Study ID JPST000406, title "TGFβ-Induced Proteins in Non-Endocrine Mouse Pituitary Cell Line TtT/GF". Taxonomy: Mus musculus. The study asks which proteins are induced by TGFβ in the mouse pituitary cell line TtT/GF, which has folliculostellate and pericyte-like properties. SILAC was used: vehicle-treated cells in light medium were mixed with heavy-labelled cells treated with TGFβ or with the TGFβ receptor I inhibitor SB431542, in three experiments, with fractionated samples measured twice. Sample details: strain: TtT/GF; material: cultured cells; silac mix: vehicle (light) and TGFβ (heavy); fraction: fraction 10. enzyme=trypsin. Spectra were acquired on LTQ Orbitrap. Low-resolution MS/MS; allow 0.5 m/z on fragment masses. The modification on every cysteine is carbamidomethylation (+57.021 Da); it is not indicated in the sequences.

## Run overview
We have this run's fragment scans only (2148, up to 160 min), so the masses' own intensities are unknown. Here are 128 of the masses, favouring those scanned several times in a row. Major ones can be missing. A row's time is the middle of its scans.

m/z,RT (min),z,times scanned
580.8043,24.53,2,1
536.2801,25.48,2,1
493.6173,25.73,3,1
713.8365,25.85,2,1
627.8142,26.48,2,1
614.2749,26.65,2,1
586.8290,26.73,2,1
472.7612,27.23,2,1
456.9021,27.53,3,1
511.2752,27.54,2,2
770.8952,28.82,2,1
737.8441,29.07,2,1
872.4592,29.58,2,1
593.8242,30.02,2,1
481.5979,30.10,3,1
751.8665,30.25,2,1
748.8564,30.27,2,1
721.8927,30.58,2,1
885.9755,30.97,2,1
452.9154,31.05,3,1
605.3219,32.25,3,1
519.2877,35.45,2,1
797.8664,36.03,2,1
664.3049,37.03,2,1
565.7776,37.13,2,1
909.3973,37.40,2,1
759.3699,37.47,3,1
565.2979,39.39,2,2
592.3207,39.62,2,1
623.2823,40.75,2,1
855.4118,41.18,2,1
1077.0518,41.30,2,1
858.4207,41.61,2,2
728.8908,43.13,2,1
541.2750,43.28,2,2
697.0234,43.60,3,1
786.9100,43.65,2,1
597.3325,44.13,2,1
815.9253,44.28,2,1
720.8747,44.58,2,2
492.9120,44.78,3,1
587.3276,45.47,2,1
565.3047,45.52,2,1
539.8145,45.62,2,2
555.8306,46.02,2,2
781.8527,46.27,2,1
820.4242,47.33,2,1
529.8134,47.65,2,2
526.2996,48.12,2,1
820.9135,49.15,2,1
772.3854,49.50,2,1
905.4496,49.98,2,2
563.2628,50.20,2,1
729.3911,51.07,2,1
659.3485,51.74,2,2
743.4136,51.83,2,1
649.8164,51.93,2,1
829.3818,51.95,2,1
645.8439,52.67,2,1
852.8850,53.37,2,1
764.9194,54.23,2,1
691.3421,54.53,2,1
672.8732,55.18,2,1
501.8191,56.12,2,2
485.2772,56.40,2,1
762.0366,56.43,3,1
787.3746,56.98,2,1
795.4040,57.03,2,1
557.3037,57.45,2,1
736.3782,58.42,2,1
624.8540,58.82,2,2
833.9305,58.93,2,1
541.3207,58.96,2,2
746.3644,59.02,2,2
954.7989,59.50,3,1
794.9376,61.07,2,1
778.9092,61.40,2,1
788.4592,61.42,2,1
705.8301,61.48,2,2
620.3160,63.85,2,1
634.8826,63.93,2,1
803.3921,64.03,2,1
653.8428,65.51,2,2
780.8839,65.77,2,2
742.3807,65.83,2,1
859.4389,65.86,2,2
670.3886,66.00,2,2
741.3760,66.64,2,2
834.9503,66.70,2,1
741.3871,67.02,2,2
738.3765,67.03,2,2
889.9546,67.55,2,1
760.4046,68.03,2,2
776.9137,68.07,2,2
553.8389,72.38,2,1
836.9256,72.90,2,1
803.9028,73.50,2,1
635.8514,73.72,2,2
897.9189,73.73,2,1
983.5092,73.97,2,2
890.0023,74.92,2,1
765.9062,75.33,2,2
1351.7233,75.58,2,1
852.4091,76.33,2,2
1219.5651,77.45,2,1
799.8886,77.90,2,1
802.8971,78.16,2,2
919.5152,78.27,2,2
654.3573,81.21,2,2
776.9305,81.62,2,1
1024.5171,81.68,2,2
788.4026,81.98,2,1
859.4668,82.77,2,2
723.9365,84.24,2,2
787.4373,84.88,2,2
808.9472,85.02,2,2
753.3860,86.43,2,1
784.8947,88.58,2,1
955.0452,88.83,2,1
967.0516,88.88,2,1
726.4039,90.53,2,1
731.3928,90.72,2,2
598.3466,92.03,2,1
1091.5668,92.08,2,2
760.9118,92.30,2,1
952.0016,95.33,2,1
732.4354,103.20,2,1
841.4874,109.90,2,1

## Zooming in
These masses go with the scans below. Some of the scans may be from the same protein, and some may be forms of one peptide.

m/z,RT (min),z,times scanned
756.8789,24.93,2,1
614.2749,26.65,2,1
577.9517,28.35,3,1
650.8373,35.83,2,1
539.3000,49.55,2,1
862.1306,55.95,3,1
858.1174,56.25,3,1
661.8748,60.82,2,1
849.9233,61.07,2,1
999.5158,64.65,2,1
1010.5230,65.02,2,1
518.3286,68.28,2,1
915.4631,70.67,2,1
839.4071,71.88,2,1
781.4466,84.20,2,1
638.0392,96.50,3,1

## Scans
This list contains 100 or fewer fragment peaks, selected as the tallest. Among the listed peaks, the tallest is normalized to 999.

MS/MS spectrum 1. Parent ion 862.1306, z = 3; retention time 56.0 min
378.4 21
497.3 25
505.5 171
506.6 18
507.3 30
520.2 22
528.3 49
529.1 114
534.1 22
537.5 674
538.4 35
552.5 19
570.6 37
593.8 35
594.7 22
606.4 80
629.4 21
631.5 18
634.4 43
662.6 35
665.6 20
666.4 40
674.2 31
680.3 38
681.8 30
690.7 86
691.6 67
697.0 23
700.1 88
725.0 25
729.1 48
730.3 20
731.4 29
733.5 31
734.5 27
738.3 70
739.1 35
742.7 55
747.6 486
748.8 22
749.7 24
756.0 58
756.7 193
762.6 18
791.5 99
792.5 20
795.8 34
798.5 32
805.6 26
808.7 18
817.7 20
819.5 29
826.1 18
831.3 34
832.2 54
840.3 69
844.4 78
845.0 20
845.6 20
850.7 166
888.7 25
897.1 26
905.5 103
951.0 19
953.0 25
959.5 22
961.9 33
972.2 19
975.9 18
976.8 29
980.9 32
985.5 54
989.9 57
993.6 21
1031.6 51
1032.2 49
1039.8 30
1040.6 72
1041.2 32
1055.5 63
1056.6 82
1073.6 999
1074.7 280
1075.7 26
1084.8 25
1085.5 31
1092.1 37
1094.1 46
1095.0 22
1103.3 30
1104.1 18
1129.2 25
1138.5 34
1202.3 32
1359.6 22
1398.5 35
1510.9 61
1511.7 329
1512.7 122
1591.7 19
Candidate peptides:
* TK[+6.0201]TETITGFQVDAIPANGQTPVQR[+6.0201] (prob. 0.99)
Source protein: Fibronectin (Fn1, P11276)
Marked peaks: 505.5 y4 | 606.4 y5 | 791.5 y7 | 905.5 y8 | 1073.6 y10 | 537.5 y10^2 | 629.4 y12^2 | 953.0 y18^2 | 985.5 b9 | 700.1 b13^2 | 1511.7 b14 | 756.7 b14^2 | 1040.6 b20^2 | 1056.6 y10-NH3 | 747.6 b14-H2O^2 | 506.6 y4 13C | 792.5 y7 13C | 1074.7 y10 13C | 1512.7 b14 13C

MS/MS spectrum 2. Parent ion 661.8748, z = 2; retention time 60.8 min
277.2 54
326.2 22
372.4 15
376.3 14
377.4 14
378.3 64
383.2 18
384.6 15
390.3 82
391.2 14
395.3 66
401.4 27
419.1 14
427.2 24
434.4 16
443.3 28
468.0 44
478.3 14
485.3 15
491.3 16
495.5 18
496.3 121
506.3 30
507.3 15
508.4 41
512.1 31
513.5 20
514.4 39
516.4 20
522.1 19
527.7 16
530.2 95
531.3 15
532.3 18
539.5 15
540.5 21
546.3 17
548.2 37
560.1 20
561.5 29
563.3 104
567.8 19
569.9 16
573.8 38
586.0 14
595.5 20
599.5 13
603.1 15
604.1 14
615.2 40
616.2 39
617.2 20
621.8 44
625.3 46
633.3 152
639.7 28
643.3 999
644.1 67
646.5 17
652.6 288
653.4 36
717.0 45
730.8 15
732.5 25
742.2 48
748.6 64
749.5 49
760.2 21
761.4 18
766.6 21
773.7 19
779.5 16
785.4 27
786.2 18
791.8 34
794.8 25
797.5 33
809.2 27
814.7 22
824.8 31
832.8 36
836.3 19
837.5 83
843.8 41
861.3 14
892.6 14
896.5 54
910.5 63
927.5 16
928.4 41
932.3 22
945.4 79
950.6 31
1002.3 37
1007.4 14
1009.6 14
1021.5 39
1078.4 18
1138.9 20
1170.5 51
Candidate peptides:
* AIELFSVGQGPAK[+6.0201] (prob. 0.99)
Source protein: Glycylpeptide N-tetradecanoyltransferase 1 (Nmt1, O70310)
Marked peaks: 378.3 y4 | 506.3 y5 | 563.3 y6 | 896.5 y9 | 427.2 b4 | 945.4 b9 | 1170.5 b12 | 496.3 y10-H2O^2 | 643.3 b6-H2O | 633.3 a6 | 652.6 parent-H2O^2 | 644.1 b6-H2O 13C

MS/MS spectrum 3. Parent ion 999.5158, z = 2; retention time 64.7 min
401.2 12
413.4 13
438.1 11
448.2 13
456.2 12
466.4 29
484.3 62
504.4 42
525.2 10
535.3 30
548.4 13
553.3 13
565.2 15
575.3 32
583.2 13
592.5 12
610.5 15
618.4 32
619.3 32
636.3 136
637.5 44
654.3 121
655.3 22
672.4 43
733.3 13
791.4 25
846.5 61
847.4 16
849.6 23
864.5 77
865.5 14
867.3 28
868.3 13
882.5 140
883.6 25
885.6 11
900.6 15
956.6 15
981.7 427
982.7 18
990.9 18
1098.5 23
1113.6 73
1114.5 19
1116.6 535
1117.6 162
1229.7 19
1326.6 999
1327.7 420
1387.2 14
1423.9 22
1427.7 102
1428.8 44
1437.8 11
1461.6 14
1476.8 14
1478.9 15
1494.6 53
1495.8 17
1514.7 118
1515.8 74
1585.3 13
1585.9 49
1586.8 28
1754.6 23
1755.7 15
Candidate peptides:
* TPTLASTPIPPMSEAPYPK (prob. 0.99)
Source protein: Nestin (Nes, Q6P5H2)
Marked peaks: 504.4 y4 | 575.3 y5 | 791.4 y7 | 1116.6 y10 | 1326.6 y12 | 1427.7 y13 | 1514.7 y14 | 1585.9 y15 | 484.3 b5 | 672.4 b7 | 882.5 b9 | 1423.9 b14 | 1494.6 b15 | 1754.6 b17 | 1098.5 y10-H2O | 466.4 b5-H2O | 654.3 b7-H2O | 864.5 b9-H2O | 655.3 b7-H2O 13C | 865.5 b9-H2O 13C | 883.6 b9 13C | 1117.6 y10 13C | 1327.7 y12 13C | 1428.8 y13 13C | 1495.8 b15 13C | 1515.8 y14 13C | 1586.8 y15 13C | 1755.7 b17 13C

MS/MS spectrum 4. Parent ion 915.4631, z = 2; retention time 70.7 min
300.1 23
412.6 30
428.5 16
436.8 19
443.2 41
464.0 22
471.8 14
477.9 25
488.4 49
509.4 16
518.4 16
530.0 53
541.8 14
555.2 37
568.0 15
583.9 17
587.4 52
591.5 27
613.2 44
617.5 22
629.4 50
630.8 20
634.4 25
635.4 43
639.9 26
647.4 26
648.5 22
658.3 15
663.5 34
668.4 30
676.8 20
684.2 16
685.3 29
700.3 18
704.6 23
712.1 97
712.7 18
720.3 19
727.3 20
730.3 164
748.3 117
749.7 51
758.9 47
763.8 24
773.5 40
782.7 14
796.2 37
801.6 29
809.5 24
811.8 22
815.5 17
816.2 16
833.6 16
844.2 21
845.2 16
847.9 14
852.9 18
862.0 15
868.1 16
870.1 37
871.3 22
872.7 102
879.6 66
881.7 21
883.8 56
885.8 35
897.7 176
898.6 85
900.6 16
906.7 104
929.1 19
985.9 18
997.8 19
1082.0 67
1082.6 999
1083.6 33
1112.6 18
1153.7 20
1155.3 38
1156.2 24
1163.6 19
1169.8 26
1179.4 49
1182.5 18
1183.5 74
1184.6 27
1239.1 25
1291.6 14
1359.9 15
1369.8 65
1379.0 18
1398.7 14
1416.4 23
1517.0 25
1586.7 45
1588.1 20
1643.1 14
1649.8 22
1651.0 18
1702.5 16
Candidate peptides:
* VTIM[+15.9949]WTPPDSVVSGYR[+6.0201] (prob. 0.99)
Source protein: Fibronectin (Fn1, P11276)
Marked peaks: 488.4 y4 | 587.4 y5 | 773.5 y7 | 1082.6 y10 | 1369.8 y12 | 647.4 b5 | 748.3 b6 | 1649.8 b15 | 668.4 y6-H2O | 443.2 b4-H2O | 629.4 b5-H2O | 730.3 b6-H2O | 906.7 parent-H2O^2 | 1083.6 y10 13C | 1651.0 b15 13C

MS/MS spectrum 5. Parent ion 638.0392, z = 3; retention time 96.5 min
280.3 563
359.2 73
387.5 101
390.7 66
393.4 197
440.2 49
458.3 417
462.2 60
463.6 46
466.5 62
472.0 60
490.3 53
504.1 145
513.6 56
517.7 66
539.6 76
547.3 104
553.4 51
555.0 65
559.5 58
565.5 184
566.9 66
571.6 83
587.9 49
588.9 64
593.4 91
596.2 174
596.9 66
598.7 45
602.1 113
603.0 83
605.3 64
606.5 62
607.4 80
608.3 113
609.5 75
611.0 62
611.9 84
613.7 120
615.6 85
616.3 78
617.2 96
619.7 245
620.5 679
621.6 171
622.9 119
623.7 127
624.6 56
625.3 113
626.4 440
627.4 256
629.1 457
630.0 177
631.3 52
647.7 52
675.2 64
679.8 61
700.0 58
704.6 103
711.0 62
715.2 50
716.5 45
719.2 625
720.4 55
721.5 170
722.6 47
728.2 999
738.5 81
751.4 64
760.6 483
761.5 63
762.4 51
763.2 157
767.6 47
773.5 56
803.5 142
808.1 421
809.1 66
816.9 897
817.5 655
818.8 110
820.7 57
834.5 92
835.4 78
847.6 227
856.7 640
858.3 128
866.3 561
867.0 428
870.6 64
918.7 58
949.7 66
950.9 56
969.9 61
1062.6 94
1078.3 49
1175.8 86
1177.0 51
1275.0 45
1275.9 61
Candidate peptides:
* VTWAPPPSIELTNLLVR[+6.0201] (prob. 0.99)
Source protein: Fibronectin (Fn1, P11276)
Marked peaks: 280.3 y2 | 393.4 y3 | 620.5 y5 | 721.5 y6 | 834.5 y7 | 728.2 y13^2 | 856.7 y15^2 | 458.3 b4 | 949.7 b9 | 596.2 b11^2 | 760.6 b14^2 | 816.9 b15^2 | 866.3 b16^2 | 847.6 y15-H2O^2 | 808.1 b15-H2O^2 | 359.2 a3 | 621.6 y5 13C | 722.6 y6 13C

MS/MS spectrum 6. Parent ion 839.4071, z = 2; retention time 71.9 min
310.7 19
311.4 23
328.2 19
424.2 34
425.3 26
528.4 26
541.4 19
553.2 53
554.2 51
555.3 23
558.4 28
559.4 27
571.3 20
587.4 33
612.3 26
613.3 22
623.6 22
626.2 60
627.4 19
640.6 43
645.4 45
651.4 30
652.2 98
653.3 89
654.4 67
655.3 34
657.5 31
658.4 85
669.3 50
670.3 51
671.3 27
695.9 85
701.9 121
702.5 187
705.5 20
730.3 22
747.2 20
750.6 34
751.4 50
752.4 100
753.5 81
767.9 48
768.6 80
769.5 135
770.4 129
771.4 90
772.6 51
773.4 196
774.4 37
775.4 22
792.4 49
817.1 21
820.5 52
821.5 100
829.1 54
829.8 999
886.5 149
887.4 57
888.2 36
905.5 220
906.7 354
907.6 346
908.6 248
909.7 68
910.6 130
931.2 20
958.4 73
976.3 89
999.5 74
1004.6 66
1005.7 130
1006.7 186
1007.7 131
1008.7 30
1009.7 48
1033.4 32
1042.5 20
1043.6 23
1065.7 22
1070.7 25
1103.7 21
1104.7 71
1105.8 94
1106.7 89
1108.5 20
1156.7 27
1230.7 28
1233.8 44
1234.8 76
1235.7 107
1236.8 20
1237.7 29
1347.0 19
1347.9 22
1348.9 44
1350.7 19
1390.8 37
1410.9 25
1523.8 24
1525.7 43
Candidate peptides:
* WTCCALLAGSEYLK[+6.0201] (prob. 0.99)
Source protein: Eukaryotic translation initiation factor 3 subunit D (Eif3d, O70194)
Marked peaks: 558.4 y4 | 645.4 y5 | 702.5 y6 | 773.4 y7 | 886.5 y8 | 999.5 y9 | 1070.7 y10 | 1230.7 y11 | 1390.8 y12 | 695.9 y12^2 | 792.4 b6 | 905.5 b7 | 976.3 b8 | 1033.4 b9 | 1525.7 b13 | 541.4 y4-NH3 | 958.4 b8-H2O | 651.4 a5

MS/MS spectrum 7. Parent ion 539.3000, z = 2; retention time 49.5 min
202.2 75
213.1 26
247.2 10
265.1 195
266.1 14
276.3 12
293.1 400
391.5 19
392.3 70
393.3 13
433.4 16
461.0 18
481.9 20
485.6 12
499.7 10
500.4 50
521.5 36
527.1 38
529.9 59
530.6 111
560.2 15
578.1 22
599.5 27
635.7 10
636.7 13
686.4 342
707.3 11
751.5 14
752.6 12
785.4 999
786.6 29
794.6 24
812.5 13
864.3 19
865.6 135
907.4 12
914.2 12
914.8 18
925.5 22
Candidate peptides:
* YEVSVYALK[+6.0201] (prob. 0.99)
Source protein: Fibronectin (Fn1, P11276)
Marked peaks: 500.4 y4 | 599.5 y5 | 686.4 y6 | 785.4 y7 | 293.1 b2 | 392.3 b3 | 578.1 b5 | 925.5 b8 | 265.1 a2 | 530.6 parent-H2O^2 | 393.3 b3 13C | 786.6 y7 13C

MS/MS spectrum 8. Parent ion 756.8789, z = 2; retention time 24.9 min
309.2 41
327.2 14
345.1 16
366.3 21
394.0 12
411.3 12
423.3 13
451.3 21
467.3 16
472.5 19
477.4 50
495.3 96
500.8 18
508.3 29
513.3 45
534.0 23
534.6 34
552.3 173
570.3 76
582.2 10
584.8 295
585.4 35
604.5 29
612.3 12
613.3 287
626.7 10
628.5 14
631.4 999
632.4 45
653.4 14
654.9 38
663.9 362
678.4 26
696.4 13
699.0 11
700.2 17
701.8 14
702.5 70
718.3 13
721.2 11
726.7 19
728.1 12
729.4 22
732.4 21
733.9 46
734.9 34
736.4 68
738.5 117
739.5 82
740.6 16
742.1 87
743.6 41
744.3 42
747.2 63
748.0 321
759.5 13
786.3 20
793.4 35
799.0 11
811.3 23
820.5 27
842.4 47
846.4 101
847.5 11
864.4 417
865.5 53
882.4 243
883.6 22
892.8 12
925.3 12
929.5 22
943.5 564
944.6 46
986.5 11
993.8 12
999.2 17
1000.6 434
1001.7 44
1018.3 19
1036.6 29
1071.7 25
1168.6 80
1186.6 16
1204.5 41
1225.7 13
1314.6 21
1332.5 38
Candidate peptides:
* GETGPAGPSGAPGPAGAR[+6.0201] (prob. 0.99)
Source protein: Collagen alpha-1(III) chain (Col3a1, P08121)
Marked peaks: 309.2 y3 | 477.4 y5 | 631.4 y7 | 702.5 y8 | 846.4 y10 | 943.5 y11 | 1000.6 y12 | 1071.7 y13 | 1168.6 y14 | 584.8 y14^2 | 663.9 y16^2 | 513.3 b6 | 570.3 b7 | 811.3 b10 | 882.4 b11 | 1036.6 b13 | 1204.5 b15 | 1332.5 b17 | 495.3 b6-H2O | 552.3 b7-H2O | 736.4 b9-H2O | 793.4 b10-H2O | 864.4 b11-H2O | 1314.6 b17-H2O | 613.3 y7-H2O or y15^2 | 748.0 parent-H2O^2 | 632.4 y7 13C | 847.5 y10 13C | 865.5 b11-H2O 13C | 883.6 b11 13C | 944.6 y11 13C | 1001.7 y12 13C

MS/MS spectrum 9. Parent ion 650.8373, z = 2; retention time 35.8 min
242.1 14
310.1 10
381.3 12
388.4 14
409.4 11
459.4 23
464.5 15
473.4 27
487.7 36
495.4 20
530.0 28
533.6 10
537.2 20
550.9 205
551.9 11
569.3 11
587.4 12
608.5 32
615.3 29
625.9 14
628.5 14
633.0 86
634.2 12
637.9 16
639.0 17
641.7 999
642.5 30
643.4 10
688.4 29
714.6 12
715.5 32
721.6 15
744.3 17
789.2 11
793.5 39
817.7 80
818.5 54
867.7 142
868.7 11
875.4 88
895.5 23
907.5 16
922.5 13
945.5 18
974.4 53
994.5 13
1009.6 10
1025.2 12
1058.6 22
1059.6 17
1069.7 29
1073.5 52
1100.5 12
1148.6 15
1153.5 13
Candidate peptides:
* QVVVCGYGEVGK[+6.0201] (prob. 0.99)
Source protein: Putative adenosylhomocysteinase 3 (Ahcyl2, Q68FL4) (or a close relative)
Marked peaks: 715.5 y7 | 875.4 y8 | 487.7 y9^2 | 615.3 a6 | 641.7 parent-H2O^2

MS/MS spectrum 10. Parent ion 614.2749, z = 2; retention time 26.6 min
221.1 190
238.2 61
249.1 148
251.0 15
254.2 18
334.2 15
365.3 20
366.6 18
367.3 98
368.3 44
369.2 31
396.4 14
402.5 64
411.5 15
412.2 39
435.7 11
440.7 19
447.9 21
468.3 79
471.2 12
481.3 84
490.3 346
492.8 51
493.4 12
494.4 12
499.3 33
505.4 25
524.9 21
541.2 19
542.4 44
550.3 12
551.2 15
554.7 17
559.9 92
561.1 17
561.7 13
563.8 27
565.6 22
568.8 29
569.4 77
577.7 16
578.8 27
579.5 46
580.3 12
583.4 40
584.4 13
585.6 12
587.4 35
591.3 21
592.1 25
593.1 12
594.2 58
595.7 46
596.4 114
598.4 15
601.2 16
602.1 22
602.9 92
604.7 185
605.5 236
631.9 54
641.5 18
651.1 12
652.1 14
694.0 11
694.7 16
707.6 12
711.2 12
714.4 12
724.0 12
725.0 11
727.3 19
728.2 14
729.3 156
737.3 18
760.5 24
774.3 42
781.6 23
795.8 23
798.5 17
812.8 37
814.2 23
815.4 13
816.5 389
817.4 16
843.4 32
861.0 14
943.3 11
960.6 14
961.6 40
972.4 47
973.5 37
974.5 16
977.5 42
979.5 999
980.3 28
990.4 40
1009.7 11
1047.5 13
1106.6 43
Candidate peptides:
* TFYSCTTEGR[+6.0201] (prob. 0.99)
Source protein: Fibronectin (Fn1, P11276)
Marked peaks: 238.2 y2 | 367.3 y3 | 468.3 y4 | 569.4 y5 | 729.3 y6 | 365.3 y6^2 | 816.5 y7 | 979.5 y8 | 490.3 y8^2 | 563.8 y9^2 | 249.1 b2 | 412.2 b3 | 499.3 b4 | 760.5 b6 | 990.4 b8 | 481.3 b4-H2O | 843.4 b7-H2O | 972.4 b8-H2O | 221.1 a2 or y2-NH3 | 605.5 parent-H2O^2 | 817.4 y7 13C | 973.5 b8-H2O 13C | 980.3 y8 13C

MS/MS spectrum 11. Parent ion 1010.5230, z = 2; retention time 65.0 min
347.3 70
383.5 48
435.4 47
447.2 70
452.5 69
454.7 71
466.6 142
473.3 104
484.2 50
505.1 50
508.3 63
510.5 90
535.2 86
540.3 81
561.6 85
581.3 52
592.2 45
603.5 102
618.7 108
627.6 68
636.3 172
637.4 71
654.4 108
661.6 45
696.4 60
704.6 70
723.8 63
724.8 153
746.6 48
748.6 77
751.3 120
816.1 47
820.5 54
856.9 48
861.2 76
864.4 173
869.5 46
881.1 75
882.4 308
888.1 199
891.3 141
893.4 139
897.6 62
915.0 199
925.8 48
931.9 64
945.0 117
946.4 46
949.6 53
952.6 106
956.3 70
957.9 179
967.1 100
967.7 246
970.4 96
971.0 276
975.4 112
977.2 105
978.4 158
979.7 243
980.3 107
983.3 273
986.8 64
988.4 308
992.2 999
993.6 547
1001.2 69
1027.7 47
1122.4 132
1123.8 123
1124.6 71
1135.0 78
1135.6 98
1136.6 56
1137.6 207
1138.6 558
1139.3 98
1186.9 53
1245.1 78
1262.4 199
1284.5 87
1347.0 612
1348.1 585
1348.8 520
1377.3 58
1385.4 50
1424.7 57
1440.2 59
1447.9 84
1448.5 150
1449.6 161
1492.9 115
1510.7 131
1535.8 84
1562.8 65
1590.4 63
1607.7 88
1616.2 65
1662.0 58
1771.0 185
Compared with scan 3, the neutral mass is about 22.01 Da heavier. Shared peaks include scan 3's b5 and b9. Moved by the same mass: that scan's y10 to 1138.6, y12 to 1348.8, y13 to 1449.6.
Candidate peptides:
* TPTLASTPIPPM[+15.9949]SEAPYPK[+6.0201] (prob. 0.98)
Source protein: Nestin (Nes, Q6P5H2)
Marked peaks: 510.5 y4 | 581.3 y5 | 1138.6 y10 | 1348.8 y12 | 1449.6 y13 | 861.2 y16^2 | 484.2 b5 | 882.4 b9 | 979.7 b10 | 1510.7 b15 | 1771.0 b17 | 654.4 b7-H2O | 751.3 b8-H2O | 1492.9 b15-H2O | 1607.7 y15 or b16

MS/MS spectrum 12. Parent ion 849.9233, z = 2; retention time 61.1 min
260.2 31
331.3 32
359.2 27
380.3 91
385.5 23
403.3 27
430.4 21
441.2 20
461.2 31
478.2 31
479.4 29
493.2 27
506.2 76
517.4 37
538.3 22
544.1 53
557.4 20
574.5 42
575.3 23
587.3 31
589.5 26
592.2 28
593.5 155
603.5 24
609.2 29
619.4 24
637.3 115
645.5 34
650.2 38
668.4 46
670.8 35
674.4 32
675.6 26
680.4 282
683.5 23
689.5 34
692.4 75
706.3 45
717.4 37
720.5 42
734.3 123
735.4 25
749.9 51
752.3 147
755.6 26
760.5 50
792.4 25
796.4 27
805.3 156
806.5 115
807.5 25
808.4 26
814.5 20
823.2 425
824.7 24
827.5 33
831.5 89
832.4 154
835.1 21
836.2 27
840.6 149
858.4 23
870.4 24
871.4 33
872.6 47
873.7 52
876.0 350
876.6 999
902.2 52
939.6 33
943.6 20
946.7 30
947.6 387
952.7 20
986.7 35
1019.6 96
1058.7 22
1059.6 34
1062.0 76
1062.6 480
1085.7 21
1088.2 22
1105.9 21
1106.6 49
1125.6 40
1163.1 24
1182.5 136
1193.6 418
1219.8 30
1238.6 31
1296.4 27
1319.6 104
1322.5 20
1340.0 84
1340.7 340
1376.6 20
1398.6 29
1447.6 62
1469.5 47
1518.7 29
Candidate peptides:
* MGAVFMDAPVSGGVGAAR[+6.0201] (prob. 0.99)
Source protein: 3-hydroxyisobutyrate dehydrogenase, mitochondrial (Hibadh, Q99L13)
Marked peaks: 380.3 y4 | 479.4 y5 | 593.5 y7 | 680.4 y8 | 876.6 y10 | 947.6 y11 | 1062.6 y12 | 1193.6 y13 | 1340.7 y14 | 260.2 b3 | 359.2 b4 | 506.2 b5 | 637.3 b6 | 752.3 b7 | 823.2 b8 | 1019.6 b10 | 1106.6 b11 | 1319.6 b14 | 1376.6 b15 | 1447.6 b16 | 1518.7 b17 | 734.3 b7-H2O | 805.3 b8-H2O | 331.3 a4 | 478.2 a5 | 840.6 parent-H2O^2 | 735.4 b7-H2O 13C

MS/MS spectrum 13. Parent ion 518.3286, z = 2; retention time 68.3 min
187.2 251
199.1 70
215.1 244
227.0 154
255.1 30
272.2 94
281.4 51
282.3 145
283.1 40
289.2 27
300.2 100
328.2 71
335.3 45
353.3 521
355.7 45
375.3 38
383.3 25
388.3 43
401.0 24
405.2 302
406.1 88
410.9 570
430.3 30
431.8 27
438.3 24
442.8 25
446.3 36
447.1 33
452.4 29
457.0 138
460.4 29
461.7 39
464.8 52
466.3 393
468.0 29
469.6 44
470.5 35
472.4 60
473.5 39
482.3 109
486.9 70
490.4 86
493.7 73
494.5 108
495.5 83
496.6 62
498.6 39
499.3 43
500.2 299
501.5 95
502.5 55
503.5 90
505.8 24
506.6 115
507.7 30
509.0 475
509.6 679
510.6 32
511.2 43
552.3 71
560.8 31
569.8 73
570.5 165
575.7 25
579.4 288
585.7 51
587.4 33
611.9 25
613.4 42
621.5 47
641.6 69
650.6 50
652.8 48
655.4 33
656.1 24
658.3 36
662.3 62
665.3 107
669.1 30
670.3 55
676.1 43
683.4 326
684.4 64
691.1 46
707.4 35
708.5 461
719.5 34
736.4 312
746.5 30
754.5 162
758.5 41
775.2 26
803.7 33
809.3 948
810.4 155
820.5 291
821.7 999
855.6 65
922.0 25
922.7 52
Candidate peptides:
* TLIEILATR[+6.0201] (prob. 0.99)
Source protein: Annexin A6 (Anxa6, P14824)
Marked peaks: 282.3 y2 | 353.3 y3 | 466.3 y4 | 579.4 y5 | 708.5 y6 | 821.7 y7 | 215.1 b2 | 328.2 b3 | 570.5 b5 | 683.4 b6 | 754.5 b7 | 855.6 b8 | 552.3 b5-H2O | 736.4 b7-H2O | 187.2 a2 | 300.2 a3 | 509.6 parent-H2O^2 | 684.4 b6 13C

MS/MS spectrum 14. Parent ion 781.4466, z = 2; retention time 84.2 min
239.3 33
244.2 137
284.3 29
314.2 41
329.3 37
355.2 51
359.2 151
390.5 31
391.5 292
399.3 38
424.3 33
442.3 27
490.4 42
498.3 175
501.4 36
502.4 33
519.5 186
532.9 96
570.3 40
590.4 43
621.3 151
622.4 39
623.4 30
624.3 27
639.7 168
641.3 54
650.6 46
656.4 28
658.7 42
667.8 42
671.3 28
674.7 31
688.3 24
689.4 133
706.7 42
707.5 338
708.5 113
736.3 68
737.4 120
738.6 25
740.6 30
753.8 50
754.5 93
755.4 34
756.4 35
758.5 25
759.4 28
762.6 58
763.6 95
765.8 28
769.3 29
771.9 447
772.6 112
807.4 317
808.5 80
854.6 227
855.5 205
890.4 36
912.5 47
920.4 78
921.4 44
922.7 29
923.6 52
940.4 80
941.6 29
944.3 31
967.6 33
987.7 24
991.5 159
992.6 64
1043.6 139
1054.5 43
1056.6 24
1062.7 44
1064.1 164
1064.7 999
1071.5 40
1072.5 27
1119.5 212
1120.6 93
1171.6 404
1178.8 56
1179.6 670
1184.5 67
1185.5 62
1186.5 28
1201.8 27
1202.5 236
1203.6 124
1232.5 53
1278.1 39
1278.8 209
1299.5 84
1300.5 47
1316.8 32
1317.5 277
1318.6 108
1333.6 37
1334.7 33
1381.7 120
Candidate peptides:
* LAVVDPLFGMQPIR[+6.0201] (prob. 0.99)
Source protein: Asparagine synthetase [glutamine-hydrolyzing] (Asns, Q61024)
Marked peaks: 391.5 y3 | 519.5 y4 | 650.6 y5 | 707.5 y6 | 854.6 y7 | 967.6 y8 | 1064.7 y9 | 532.9 y9^2 | 1179.6 y10 | 1278.8 y11 | 284.3 b3 | 498.3 b5 | 912.5 b9 | 1043.6 b10 | 1171.6 b11 | 1381.7 b13 | 501.4 y4-H2O | 689.4 y6-H2O or y12^2 | 772.6 parent-H2O^2

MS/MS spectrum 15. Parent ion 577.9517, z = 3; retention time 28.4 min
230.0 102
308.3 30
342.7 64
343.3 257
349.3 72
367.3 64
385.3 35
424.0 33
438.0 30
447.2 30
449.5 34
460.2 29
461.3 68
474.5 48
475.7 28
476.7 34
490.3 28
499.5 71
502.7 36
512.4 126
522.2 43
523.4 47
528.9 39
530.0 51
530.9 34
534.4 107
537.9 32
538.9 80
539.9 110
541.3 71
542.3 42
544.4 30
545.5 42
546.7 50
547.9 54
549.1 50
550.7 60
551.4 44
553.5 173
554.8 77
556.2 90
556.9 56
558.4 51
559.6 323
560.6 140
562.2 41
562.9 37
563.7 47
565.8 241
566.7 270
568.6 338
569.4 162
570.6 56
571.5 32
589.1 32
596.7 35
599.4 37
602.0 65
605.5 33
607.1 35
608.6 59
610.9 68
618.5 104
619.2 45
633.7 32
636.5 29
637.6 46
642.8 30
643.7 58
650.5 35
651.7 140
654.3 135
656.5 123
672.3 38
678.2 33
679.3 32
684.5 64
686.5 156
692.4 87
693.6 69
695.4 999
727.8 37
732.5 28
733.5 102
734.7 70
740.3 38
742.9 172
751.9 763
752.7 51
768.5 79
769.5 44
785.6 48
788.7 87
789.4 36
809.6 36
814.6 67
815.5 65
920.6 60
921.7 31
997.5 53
Candidate peptides:
* NDISSHPPVEGSYAPR[+6.0201] (prob. 0.99)
Source protein: Staphylococcal nuclease domain-containing protein 1 (Snd1, Q78PY7)
Marked peaks: 349.3 y3 | 512.4 y4 | 656.5 y6 | 539.9 y10^2 | 651.7 y12^2 | 695.4 y13^2 | 751.9 y14^2 | 230.0 b2 | 343.3 b3 | 654.3 b6 | 538.9 b10^2 | 692.4 b13^2 | 686.5 y13-H2O^2

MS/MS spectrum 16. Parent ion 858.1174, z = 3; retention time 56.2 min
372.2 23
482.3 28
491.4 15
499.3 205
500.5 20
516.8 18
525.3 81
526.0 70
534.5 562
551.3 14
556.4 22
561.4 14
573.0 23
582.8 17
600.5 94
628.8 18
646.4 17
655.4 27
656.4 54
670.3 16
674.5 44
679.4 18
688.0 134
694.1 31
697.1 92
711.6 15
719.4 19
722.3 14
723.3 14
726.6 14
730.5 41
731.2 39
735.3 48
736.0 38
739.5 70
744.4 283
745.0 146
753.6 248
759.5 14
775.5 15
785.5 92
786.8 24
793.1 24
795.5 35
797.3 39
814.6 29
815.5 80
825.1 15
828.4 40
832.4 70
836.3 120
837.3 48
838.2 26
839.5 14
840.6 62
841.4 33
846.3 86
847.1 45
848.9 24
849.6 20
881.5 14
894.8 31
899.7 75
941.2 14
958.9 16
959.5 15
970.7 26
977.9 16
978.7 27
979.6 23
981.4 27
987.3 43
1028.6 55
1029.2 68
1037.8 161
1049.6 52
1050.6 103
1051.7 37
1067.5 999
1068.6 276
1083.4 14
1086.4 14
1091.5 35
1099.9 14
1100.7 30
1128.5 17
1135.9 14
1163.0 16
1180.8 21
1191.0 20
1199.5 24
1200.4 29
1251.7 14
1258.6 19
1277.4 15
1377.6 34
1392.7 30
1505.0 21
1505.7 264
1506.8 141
Candidate peptides:
* TKTETITGFQVDAIPANGQTPVQR (prob. 0.99)
Source protein: Fibronectin (Fn1, P11276)
Marked peaks: 499.3 y4 | 600.5 y5 | 785.5 y7 | 970.7 y9 | 1067.5 y10 | 534.5 y10^2 | 1180.8 y11 | 674.5 b6 | 832.4 b8 | 1392.7 b13 | 697.1 b13^2 | 1505.7 b14 | 753.6 b14^2 | 987.3 b19^2 | 1037.8 b20^2 | 482.3 y4-NH3 | 1049.6 y10-H2O | 1050.6 y10-NH3 | 656.4 b6-H2O | 815.5 b8-NH3 | 688.0 b13-H2O^2 | 744.4 b14-H2O^2 | 1051.7 y10-NH3 13C | 1068.6 y10 13C | 1506.8 b14 13C

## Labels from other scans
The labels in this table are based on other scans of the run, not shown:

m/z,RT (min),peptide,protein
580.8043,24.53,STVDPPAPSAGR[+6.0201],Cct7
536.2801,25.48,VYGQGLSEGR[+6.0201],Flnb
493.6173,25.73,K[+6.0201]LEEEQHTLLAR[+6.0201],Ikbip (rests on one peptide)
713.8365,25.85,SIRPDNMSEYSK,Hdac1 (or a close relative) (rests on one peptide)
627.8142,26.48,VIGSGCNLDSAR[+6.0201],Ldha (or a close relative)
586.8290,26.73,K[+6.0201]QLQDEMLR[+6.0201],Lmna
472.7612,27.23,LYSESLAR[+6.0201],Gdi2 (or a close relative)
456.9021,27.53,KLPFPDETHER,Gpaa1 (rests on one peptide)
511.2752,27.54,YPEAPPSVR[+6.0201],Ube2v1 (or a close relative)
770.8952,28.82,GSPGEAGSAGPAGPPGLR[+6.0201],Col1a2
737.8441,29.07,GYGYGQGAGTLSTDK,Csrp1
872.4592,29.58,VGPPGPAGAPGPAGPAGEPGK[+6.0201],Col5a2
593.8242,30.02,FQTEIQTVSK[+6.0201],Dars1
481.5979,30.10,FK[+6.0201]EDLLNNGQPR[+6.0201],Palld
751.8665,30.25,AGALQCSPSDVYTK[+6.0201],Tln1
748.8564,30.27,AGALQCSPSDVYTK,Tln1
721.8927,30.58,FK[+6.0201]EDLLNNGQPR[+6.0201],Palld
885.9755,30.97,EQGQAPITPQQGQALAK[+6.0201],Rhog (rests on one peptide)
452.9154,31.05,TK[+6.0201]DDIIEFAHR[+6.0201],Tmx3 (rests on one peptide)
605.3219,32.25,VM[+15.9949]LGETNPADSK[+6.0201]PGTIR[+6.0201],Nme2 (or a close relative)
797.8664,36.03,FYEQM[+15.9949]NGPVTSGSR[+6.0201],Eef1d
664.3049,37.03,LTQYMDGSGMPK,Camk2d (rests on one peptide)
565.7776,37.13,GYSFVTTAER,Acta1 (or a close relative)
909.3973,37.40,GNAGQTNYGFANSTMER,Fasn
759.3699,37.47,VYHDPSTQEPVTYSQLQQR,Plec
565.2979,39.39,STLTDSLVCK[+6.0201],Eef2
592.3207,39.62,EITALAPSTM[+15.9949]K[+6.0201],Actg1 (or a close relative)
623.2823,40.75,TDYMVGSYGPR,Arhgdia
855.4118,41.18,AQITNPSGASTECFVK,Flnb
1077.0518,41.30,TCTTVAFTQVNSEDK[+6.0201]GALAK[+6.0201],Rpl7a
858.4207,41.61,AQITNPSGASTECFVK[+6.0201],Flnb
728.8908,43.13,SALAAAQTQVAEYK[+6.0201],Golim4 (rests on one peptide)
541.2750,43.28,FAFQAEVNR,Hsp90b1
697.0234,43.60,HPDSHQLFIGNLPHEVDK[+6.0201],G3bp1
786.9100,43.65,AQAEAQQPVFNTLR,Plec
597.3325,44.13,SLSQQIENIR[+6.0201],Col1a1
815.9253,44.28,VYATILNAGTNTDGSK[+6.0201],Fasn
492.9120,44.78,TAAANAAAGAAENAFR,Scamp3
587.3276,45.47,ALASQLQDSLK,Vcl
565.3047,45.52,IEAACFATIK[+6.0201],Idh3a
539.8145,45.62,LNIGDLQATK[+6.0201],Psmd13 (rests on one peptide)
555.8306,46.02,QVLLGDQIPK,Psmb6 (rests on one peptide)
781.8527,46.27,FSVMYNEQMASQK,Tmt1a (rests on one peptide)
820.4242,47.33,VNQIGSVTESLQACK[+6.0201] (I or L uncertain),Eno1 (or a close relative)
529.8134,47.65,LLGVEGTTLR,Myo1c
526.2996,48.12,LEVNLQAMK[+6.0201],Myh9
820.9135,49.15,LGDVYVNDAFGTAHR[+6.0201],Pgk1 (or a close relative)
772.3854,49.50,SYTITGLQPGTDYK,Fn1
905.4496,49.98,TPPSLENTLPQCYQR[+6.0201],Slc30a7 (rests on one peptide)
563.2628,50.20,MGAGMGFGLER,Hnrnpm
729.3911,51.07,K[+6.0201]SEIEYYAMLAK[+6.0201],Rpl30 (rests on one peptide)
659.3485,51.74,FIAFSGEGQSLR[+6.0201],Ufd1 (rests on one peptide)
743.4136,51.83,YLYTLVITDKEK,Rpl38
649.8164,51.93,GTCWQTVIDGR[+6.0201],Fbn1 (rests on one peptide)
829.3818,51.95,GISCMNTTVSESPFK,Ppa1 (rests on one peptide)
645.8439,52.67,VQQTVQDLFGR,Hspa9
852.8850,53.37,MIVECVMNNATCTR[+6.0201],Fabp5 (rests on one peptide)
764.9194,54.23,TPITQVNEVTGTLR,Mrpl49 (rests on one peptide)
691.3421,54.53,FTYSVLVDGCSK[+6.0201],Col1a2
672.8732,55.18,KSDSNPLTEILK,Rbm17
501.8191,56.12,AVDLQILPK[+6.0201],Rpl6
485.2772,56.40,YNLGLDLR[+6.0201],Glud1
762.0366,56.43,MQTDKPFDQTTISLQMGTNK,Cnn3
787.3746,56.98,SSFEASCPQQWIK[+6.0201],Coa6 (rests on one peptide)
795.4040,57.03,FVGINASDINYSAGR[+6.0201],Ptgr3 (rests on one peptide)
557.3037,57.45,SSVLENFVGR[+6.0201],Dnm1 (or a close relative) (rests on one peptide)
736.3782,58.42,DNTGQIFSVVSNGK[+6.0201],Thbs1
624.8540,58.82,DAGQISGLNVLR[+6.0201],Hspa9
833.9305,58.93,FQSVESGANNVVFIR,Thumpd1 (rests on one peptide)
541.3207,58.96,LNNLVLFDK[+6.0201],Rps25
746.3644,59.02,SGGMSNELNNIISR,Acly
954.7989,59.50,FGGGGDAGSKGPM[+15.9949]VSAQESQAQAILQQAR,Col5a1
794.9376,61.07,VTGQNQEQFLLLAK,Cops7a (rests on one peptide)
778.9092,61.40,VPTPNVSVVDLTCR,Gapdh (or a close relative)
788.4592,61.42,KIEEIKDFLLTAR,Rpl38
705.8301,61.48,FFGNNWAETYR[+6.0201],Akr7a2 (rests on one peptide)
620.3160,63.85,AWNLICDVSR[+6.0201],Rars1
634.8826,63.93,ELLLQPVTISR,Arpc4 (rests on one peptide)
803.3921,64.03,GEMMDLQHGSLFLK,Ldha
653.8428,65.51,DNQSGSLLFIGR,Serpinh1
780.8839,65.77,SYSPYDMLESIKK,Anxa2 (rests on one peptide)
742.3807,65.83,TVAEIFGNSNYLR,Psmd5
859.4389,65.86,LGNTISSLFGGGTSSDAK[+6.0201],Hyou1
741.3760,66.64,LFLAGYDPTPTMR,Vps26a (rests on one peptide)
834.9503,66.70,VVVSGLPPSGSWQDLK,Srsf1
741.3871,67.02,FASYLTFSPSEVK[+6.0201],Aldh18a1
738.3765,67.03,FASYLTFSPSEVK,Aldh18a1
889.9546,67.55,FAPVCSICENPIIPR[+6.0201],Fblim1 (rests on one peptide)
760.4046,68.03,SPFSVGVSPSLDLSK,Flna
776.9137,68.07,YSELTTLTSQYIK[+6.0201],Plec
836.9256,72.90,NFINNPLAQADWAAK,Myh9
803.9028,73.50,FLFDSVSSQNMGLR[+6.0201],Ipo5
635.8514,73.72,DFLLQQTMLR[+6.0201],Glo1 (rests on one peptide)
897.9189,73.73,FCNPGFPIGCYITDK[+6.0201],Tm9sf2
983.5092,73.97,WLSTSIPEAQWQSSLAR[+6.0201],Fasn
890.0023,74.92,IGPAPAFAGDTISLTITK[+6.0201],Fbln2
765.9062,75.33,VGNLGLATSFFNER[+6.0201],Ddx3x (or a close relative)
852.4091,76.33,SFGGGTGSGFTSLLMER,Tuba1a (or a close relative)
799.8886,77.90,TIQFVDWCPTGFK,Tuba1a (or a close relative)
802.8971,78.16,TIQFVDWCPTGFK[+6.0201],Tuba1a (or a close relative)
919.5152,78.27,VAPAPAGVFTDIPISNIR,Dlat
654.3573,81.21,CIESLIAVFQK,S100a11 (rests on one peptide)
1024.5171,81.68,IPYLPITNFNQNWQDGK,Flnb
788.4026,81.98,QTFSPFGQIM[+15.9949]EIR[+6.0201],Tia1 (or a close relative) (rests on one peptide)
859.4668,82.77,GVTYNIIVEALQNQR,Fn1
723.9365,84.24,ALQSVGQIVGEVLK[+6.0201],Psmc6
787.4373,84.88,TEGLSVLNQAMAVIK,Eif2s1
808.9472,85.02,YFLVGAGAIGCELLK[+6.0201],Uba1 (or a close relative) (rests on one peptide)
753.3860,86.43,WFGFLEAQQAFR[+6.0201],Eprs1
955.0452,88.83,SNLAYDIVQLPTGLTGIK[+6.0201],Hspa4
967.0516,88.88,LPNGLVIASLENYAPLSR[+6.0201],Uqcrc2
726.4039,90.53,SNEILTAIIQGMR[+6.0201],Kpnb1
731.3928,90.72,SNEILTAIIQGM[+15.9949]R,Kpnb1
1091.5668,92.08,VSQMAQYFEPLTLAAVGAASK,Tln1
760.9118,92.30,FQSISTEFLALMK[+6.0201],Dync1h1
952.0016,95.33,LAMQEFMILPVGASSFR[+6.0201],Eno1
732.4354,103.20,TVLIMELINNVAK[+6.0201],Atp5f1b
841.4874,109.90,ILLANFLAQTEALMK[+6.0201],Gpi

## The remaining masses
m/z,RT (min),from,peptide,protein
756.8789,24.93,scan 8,GETGPAGPSGAPGPAGAR[+6.0201],Col3a1
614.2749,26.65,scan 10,TFYSCTTEGR[+6.0201],Fn1
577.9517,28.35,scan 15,NDISSHPPVEGSYAPR[+6.0201],Snd1
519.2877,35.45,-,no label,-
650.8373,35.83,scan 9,QVVVCGYGEVGK[+6.0201],Ahcyl2 (or a close relative)
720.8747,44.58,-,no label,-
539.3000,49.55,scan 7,YEVSVYALK[+6.0201],Fn1
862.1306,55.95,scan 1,TK[+6.0201]TETITGFQVDAIPANGQTPVQR[+6.0201],Fn1
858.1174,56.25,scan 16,TKTETITGFQVDAIPANGQTPVQR,Fn1
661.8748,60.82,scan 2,AIELFSVGQGPAK[+6.0201],Nmt1
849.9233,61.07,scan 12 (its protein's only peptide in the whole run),MGAVFMDAPVSGGVGAAR[+6.0201],Hibadh (rests on one peptide)
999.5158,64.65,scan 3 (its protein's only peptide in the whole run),TPTLASTPIPPMSEAPYPK,Nes (rests on one peptide)
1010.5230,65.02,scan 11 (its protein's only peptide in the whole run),TPTLASTPIPPM[+15.9949]SEAPYPK[+6.0201],Nes (rests on one peptide)
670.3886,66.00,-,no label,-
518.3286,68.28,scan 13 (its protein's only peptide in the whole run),TLIEILATR[+6.0201],Anxa6 (rests on one peptide)
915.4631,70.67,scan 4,VTIM[+15.9949]WTPPDSVVSGYR[+6.0201],Fn1
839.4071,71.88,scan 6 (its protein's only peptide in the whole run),WTCCALLAGSEYLK[+6.0201],Eif3d (rests on one peptide)
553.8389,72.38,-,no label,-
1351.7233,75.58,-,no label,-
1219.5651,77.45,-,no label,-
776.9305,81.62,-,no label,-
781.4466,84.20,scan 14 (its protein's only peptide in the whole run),LAVVDPLFGMQPIR[+6.0201],Asns (rests on one peptide)
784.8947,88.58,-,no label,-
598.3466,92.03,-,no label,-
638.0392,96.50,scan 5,VTWAPPPSIELTNLLVR[+6.0201],Fn1

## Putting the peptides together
- Scans 1, 4, 5, 7, 10 and 16: 5 peptides of Fibronectin (Fn1, P11276). These scans cover residues 370-379, 922-937, 1375-1391, 1878-1886 and 1926-1949 of its 2477 residues.